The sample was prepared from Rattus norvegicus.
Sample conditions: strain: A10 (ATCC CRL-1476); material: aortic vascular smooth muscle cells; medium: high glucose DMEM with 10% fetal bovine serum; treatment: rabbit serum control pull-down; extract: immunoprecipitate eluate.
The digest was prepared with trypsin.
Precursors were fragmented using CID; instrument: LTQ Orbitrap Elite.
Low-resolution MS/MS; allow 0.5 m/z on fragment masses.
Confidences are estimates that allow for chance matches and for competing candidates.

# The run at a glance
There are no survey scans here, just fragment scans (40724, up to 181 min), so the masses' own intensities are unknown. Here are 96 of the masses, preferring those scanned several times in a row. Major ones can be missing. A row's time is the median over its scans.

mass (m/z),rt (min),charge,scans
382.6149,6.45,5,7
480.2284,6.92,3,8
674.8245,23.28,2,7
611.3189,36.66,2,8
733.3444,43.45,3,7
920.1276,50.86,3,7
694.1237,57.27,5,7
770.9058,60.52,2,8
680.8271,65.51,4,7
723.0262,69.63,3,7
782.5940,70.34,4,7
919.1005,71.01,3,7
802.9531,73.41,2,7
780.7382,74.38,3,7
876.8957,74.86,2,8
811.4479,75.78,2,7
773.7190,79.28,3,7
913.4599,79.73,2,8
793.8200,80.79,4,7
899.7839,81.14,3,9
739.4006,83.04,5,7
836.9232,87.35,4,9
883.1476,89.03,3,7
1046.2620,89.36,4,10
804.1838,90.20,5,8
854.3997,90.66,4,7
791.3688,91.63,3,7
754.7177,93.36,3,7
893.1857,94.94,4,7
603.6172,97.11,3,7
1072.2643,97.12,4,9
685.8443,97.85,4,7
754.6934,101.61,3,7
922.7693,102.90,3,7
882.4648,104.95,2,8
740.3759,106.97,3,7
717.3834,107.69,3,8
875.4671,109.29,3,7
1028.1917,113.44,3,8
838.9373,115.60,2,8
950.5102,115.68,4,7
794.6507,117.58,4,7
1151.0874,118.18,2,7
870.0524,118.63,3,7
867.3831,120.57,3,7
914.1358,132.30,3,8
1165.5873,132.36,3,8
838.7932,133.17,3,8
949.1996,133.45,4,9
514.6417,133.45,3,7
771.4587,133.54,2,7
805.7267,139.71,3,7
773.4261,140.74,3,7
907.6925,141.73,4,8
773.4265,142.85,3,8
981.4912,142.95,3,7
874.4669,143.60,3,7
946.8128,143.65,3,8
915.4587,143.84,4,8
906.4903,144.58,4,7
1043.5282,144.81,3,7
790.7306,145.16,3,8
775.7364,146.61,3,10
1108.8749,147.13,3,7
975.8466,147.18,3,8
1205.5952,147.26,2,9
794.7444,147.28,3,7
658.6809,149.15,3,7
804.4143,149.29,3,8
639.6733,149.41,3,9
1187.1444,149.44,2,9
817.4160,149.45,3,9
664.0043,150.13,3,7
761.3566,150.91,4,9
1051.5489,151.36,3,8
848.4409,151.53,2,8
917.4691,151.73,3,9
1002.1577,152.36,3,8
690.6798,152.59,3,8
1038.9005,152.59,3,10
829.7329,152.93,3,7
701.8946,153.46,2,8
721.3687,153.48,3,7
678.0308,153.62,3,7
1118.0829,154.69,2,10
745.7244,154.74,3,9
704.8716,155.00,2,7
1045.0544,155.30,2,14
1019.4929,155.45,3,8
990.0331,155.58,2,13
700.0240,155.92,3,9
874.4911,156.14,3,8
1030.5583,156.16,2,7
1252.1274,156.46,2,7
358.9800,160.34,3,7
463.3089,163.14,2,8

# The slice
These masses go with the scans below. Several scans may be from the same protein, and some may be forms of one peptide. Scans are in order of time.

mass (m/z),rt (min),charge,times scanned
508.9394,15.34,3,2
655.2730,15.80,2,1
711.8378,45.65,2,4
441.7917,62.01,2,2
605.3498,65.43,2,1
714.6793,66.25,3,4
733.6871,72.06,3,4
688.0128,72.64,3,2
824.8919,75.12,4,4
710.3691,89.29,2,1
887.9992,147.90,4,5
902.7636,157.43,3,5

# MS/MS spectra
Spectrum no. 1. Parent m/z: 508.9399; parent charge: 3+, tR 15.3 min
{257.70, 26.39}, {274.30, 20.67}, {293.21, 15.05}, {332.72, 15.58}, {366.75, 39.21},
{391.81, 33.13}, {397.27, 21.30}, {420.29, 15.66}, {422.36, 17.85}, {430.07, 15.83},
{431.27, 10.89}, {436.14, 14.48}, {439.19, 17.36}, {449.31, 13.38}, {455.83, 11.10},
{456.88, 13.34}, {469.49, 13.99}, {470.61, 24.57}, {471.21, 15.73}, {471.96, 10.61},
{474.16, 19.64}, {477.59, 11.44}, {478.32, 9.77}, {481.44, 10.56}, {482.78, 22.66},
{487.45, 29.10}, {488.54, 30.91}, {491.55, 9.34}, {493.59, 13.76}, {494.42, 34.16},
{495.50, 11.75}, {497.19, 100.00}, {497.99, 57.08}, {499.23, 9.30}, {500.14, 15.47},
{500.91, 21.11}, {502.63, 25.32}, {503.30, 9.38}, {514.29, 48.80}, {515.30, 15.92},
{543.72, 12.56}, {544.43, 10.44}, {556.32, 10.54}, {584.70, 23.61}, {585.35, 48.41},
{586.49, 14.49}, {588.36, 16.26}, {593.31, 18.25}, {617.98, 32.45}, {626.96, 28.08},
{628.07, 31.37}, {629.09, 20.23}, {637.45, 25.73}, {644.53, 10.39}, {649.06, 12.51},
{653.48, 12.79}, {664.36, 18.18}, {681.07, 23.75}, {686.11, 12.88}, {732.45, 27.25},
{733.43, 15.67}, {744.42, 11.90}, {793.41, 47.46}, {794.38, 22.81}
Marked peaks: 514.29 = y4, 585.35 = y5, 732.45 = y6, 366.75 = y6(2+), 543.72 = y10(2+), 628.07 = y12(2+), 439.19 = b4, 593.31 = b6, 664.36 = b7, 332.72 = b7(2+), 793.41 = b8, 397.27 = b8(2+), 515.30 = y4 M+1, 586.49 = y5 M+1, 733.43 = y6 M+1, 794.38 = b8 M+1
Likeliest peptide: NRPAPGAEFAPNKR [0.99]

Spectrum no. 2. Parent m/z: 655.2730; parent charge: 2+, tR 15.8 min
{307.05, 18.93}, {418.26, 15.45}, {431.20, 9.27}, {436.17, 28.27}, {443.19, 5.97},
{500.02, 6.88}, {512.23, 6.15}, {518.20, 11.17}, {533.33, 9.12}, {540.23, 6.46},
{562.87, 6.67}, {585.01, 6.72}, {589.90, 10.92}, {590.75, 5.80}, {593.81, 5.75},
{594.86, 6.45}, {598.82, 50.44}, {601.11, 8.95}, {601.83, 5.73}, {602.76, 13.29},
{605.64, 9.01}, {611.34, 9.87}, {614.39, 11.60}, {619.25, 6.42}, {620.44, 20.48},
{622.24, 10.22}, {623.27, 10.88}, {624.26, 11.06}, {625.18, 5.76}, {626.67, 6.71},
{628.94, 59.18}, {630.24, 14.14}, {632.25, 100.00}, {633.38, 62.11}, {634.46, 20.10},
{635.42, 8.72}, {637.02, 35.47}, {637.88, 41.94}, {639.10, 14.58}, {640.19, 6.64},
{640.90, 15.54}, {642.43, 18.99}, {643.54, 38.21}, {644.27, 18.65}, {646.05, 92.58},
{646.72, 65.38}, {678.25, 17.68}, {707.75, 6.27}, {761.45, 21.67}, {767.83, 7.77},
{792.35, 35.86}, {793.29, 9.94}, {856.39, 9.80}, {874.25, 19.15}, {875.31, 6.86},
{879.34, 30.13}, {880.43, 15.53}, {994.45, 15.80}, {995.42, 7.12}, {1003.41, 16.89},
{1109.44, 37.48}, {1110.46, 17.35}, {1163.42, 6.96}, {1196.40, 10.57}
Marked peaks: 307.05 = y2, 436.17 = y3, 632.25 = y5, 792.35 = y6, 879.34 = y7, 994.45 = y8, 1109.44 = y9, 1196.40 = y10, 598.82 = y10(2+), 431.20 = b4, 518.20 = b5, 678.25 = b6, 874.25 = b8, 1003.41 = b9, 1163.42 = b10, 418.26 = y3-18, 589.90 = y10-18(2+), 856.39 = b8-18, 646.05 = parent-18(2+), 793.29 = y6 M+1, 875.31 = b8 M+1, 880.43 = y7 M+1, 995.42 = y8 M+1, 1110.46 = y9 M+1
Likeliest peptide: LSDDSC[Carbamidomethyl]PVEC[Carbamidomethyl]K [0.99]

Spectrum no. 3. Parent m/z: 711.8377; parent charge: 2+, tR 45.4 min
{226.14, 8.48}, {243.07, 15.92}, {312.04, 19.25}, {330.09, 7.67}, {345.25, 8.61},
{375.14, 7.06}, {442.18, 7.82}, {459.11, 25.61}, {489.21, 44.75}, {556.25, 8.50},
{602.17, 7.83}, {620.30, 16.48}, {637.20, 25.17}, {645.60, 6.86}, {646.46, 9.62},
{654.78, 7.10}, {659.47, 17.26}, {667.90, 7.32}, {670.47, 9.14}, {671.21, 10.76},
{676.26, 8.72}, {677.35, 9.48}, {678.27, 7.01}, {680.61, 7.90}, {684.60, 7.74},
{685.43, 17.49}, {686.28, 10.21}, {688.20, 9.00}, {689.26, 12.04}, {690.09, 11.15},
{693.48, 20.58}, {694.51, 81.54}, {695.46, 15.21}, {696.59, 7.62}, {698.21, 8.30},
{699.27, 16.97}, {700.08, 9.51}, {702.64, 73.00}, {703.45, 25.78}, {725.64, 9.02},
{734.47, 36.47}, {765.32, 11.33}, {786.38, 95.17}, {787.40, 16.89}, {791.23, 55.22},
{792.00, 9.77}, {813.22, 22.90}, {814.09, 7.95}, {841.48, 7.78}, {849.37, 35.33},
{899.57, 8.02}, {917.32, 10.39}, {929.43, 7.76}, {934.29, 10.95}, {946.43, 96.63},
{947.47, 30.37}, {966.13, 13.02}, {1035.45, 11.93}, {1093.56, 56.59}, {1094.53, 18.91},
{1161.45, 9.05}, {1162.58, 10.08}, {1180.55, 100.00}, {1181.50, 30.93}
Marked peaks: 375.14 = y3, 489.21 = y4, 689.26 = y6, 345.25 = y6(2+), 786.38 = y7, 946.43 = y8, 1093.56 = y9, 1180.55 = y10, 654.78 = y11(2+), 243.07 = b2, 330.09 = b3, 637.20 = b5, 934.29 = b8, 1161.45 = b10, 929.43 = y8-17, 226.14 = b2-17, 312.04 = b3-18, 459.11 = b4-18, 620.30 = b5-17, 917.32 = b8-17, 702.64 = parent-18(2+), 787.40 = y7 M+1, 947.47 = y8 M+1, 1094.53 = y9 M+1, 1181.50 = y10 M+1
Likeliest peptide: NQSFC[Carbamidomethyl]PTVNLDK [0.99]

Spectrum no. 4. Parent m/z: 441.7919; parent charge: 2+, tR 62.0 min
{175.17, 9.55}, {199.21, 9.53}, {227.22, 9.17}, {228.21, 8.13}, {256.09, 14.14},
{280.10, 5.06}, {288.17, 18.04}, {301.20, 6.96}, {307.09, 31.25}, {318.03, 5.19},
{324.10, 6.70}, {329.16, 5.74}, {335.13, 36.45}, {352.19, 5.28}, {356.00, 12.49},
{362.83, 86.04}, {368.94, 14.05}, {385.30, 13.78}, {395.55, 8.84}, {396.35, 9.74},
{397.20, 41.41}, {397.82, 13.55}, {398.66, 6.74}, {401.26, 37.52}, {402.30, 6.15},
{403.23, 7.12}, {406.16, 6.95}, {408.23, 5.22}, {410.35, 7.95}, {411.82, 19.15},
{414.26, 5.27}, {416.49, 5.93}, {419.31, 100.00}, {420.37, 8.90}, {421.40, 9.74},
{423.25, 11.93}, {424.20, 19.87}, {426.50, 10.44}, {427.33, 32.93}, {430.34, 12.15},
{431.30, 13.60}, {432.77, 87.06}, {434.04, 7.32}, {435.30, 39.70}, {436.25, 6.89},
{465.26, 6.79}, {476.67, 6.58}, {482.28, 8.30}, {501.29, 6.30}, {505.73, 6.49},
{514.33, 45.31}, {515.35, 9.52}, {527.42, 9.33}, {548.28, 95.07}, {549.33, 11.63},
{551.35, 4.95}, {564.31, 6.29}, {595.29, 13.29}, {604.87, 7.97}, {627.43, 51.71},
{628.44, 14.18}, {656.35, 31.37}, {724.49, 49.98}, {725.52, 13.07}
Marked peaks: 175.17 = y1, 288.17 = y2, 401.26 = y3, 514.33 = y4, 627.43 = y5, 385.30 = y7(2+), 256.09 = b3, 482.28 = b5, 595.29 = b6, 432.77 = parent-18(2+), 402.30 = y3 M+1, 515.35 = y4 M+1, 628.44 = y5 M+1
Likeliest peptide: [Acetyl]-AAALLLLR [0.99]

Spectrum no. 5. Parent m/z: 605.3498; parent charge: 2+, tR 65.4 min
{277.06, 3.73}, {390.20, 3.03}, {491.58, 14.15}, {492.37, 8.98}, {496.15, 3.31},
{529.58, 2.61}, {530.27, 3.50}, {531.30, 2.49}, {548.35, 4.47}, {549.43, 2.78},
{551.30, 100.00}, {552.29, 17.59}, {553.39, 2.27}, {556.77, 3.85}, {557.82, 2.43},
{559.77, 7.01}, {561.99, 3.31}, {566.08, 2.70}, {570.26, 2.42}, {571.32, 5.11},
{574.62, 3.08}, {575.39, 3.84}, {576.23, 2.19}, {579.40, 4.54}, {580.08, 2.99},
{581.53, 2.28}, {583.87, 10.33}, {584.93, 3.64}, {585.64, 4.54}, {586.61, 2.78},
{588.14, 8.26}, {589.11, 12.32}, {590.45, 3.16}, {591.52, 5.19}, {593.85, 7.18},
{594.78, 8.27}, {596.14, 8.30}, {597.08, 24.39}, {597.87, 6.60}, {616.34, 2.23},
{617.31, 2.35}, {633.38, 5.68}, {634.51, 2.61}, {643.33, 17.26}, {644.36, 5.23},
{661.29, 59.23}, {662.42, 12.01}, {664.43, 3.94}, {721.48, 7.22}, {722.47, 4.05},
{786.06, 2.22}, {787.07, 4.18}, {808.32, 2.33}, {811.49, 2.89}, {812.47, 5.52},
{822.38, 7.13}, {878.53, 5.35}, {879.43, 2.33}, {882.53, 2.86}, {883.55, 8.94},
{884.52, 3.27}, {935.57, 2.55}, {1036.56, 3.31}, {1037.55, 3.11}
Marked peaks: 811.49 = y7, 882.53 = y8, 491.58 = y9(2+), 496.15 = b5, 596.14 = parent-18(2+)
Likeliest peptide: [Carbamidomethyl]-NGVAPIIDVVR [0.35]; or anything else [0.65]

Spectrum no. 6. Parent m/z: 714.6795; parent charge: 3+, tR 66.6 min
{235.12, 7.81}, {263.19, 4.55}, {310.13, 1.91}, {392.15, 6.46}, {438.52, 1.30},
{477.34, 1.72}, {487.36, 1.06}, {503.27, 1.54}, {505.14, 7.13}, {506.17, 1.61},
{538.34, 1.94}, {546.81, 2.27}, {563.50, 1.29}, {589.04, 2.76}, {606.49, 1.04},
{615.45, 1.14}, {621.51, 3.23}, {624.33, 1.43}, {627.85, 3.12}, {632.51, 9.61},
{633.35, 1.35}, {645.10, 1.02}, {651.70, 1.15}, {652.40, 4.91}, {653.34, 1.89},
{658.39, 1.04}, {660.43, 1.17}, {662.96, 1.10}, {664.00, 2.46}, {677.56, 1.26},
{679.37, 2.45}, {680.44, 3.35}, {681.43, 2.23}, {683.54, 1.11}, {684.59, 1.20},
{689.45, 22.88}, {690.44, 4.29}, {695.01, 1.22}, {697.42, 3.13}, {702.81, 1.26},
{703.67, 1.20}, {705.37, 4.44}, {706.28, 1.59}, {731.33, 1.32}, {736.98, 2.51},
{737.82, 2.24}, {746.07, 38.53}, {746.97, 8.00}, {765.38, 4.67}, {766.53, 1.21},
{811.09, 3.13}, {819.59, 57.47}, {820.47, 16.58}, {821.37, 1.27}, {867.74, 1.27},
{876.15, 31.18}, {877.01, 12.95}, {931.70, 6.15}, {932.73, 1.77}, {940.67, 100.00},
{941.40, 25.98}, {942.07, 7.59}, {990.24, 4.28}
Marked peaks: 632.51 = y13(2+), 689.45 = y14(2+), 746.07 = y15(2+), 819.59 = y16(2+), 940.67 = y18(2+), 990.24 = y19(2+), 263.19 = b2, 392.15 = b3, 505.14 = b4, 652.40 = b5, 765.38 = b6, 235.12 = a2, 876.15 = y17(2+) or y8, 506.17 = b4 M+1, 653.34 = b5 M+1, 766.53 = b6 M+1
Likeliest peptide: YVELFLNSTAGASGGAYEHR [0.99]

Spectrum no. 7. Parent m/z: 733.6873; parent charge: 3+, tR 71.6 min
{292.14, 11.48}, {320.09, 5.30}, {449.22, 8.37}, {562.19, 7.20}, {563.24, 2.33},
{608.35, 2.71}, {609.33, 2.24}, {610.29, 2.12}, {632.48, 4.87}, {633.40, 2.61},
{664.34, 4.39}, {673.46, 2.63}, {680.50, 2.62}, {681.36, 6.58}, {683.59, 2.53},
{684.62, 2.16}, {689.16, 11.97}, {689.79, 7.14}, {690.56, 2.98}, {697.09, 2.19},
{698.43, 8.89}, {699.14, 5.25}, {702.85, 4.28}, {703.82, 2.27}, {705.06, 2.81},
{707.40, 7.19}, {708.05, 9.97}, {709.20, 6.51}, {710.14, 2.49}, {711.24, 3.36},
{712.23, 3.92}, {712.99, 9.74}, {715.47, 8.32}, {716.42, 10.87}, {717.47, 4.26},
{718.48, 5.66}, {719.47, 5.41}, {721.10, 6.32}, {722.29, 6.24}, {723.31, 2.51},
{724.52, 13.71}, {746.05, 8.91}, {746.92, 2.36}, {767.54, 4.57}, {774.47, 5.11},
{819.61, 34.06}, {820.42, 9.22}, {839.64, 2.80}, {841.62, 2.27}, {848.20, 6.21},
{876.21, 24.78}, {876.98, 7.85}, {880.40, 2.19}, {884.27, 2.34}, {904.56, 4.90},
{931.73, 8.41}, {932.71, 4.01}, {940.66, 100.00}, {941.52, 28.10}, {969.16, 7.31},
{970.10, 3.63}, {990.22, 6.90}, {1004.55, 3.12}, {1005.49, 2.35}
Marked peaks: none made
Likeliest peptide: no confident match

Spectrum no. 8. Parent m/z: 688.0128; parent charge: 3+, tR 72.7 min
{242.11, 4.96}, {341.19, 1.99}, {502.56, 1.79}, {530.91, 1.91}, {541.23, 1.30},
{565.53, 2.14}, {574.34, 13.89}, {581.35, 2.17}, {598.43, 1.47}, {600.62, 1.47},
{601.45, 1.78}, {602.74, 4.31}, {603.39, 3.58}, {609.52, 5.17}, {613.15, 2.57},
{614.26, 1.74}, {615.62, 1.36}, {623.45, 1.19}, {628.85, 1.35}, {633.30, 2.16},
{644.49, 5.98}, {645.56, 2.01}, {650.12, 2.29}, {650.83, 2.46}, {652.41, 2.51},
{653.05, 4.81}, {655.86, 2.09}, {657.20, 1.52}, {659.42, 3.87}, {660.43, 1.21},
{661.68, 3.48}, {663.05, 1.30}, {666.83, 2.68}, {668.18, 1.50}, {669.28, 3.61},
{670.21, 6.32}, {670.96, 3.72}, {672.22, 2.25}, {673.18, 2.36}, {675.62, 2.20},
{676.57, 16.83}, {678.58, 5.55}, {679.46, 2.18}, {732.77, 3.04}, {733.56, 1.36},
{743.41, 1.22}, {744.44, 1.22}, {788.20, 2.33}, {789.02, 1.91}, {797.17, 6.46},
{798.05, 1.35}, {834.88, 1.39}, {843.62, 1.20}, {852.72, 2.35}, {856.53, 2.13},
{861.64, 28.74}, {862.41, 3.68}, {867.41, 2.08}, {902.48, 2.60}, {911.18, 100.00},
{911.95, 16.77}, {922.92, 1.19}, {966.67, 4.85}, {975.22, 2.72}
Marked peaks: 867.41 = y8, 602.74 = y11(2+), 659.42 = y12(2+), 797.17 = y14(2+), 861.64 = y15(2+), 911.18 = y16(2+), 975.22 = y17(2+), 242.11 = b2, 581.35 = b5-17
Likeliest peptide: LQVEQFLAEHGGEYQSVK [0.99]

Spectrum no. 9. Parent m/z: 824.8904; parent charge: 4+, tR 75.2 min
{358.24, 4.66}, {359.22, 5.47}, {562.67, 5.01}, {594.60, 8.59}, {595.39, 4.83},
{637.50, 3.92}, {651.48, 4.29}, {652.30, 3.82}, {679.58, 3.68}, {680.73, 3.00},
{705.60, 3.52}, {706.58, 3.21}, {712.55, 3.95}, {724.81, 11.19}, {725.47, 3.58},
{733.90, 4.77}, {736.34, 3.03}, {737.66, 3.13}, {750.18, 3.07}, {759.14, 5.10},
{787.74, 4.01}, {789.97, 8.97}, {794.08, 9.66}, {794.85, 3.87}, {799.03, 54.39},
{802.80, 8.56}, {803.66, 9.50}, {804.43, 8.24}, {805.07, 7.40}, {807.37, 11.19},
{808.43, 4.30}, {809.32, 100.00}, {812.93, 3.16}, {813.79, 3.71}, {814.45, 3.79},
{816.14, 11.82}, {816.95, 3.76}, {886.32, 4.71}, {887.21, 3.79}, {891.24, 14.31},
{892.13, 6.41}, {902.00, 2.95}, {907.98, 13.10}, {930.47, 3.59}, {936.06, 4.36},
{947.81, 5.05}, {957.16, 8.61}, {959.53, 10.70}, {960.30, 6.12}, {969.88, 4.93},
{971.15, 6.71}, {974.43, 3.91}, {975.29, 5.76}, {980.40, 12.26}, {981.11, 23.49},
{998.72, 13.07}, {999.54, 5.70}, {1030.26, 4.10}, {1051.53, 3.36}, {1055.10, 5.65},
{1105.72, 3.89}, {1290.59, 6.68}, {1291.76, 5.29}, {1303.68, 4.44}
Marked peaks: 358.24 = y3, 930.47 = y9, 794.08 = y15(2+), 998.72 = y20(2+), 1055.10 = y21(2+), 907.98 = y27(3+), 807.37 = b17(2+), 594.60 = y17(3+) or b12(2+), 891.24 = y17(2+) or b19(2+)
Likeliest peptide: FGQAATM[Oxidation]EGIGAIGGTPPAFNRPAPGAEFAPNK with a calcium ion in place of two protons (+37.947 Da); the site is not settled [0.40]; or anything else [0.60]

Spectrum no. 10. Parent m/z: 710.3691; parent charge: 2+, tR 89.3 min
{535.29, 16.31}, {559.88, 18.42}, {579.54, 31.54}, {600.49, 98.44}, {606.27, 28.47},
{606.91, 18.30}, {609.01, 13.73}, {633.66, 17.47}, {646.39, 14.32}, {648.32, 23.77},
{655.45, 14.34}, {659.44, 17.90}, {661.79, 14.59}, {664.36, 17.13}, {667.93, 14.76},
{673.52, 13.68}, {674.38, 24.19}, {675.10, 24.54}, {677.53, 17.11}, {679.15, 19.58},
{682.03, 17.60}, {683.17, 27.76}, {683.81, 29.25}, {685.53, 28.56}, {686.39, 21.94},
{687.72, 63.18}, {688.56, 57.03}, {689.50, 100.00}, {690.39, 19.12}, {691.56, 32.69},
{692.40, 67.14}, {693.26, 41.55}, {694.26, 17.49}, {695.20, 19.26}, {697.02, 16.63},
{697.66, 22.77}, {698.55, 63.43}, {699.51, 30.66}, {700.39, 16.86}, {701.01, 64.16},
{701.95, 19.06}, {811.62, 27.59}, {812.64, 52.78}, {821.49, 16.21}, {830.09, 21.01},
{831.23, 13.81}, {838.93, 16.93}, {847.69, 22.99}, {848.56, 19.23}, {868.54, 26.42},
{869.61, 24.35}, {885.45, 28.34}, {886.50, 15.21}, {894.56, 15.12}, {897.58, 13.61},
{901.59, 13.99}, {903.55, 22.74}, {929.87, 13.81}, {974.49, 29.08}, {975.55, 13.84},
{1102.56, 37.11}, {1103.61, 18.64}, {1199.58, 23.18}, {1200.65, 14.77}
Marked peaks: 535.29 = y4, 648.32 = y5, 811.62 = y6, 974.49 = y7, 1102.56 = y9, 1199.58 = y10, 600.49 = y10(2+), 885.45 = b7, 701.01 = parent-18(2+), 886.50 = b7 M+1, 975.55 = y7 M+1, 1103.61 = y9 M+1, 1200.65 = y10 M+1
Likeliest peptide: [Carbamidomethyl]-YPGAYYIFQIK [0.80]; or anything else [0.20]

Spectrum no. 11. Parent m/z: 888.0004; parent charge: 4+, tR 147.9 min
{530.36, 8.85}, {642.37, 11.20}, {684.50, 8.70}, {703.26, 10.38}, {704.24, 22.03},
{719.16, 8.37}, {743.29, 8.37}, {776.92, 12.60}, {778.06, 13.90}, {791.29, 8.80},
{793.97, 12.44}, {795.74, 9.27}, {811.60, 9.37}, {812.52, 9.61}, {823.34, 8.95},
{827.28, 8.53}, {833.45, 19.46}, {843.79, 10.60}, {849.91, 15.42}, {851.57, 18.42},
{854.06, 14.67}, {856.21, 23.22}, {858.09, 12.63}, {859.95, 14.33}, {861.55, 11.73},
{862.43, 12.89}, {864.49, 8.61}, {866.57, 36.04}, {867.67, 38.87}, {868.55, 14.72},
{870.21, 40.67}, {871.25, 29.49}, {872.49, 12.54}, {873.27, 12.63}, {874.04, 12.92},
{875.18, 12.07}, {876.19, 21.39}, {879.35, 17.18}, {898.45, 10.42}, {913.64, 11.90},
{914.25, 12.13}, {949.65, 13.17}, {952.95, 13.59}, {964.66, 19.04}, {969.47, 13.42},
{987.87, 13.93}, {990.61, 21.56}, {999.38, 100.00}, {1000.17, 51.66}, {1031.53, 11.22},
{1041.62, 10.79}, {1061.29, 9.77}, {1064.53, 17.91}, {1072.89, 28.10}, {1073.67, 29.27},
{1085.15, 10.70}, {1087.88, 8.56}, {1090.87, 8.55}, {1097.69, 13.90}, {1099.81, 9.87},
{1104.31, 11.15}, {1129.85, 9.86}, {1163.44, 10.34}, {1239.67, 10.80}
Marked peaks: none made
Likeliest peptide: none found

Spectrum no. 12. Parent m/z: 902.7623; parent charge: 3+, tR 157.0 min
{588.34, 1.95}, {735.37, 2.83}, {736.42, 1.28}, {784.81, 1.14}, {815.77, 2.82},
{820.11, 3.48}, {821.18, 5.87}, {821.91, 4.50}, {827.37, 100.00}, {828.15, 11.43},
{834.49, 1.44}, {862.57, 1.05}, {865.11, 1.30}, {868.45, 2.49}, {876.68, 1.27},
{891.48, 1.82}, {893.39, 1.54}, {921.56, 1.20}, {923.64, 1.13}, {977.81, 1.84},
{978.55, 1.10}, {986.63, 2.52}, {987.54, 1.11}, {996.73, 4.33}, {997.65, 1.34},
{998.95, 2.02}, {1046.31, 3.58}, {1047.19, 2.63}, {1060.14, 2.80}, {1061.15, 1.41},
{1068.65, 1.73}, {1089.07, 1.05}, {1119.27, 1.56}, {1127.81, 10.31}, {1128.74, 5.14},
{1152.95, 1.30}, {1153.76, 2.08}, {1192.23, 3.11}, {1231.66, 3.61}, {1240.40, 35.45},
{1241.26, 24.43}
Marked peaks: 735.37 = y6, 996.73 = y17(2+), 1046.31 = y18(2+), 1127.81 = y19(2+), 1240.40 = y21(2+), 820.11 = b14(2+), 986.63 = b17(2+), 1060.14 = b18(2+), 736.42 = y6 M+1
Likeliest peptide: NLPQYVSNELLEEAFSVFGQVER plus a calcium ion in place of two protons (+37.947 Da), site not determined [0.40]; or anything else [0.60]

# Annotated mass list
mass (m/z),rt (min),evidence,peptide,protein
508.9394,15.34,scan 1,NRPAPGAEFAPNKR,Nono
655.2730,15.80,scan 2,LSDDSC[Carbamidomethyl]PVEC[Carbamidomethyl]K,Med14
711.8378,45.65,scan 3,NQSFC[Carbamidomethyl]PTVNLDK,Rpl27a
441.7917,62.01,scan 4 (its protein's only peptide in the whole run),[Acetyl]-AAALLLLR,Spg7 (rests on one peptide)
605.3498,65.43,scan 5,[Carbamidomethyl]-NGVAPIIDVVR (only a guess),"Rpl27a, if the peptide is right"
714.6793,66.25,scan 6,YVELFLNSTAGASGGAYEHR,Hnrnph1
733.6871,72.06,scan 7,unassigned,-
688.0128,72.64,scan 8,LQVEQFLAEHGGEYQSVK,Plod1
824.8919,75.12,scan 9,FGQAATM[Oxidation]EGIGAIGGTPPAFNRPAPGAEFAPNK with a calcium ion in place of two protons (+37.947 Da) (unlocalised) (only a guess),"Nono, if the peptide is right"
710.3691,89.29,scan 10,[Carbamidomethyl]-YPGAYYIFQIK (uncertain),"Fbln5, if the peptide is right"
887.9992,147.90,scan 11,unassigned,-
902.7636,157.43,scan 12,NLPQYVSNELLEEAFSVFGQVER with a calcium ion in place of two protons (+37.947 Da); the site is not settled (only a guess),"Nono, if the peptide is right"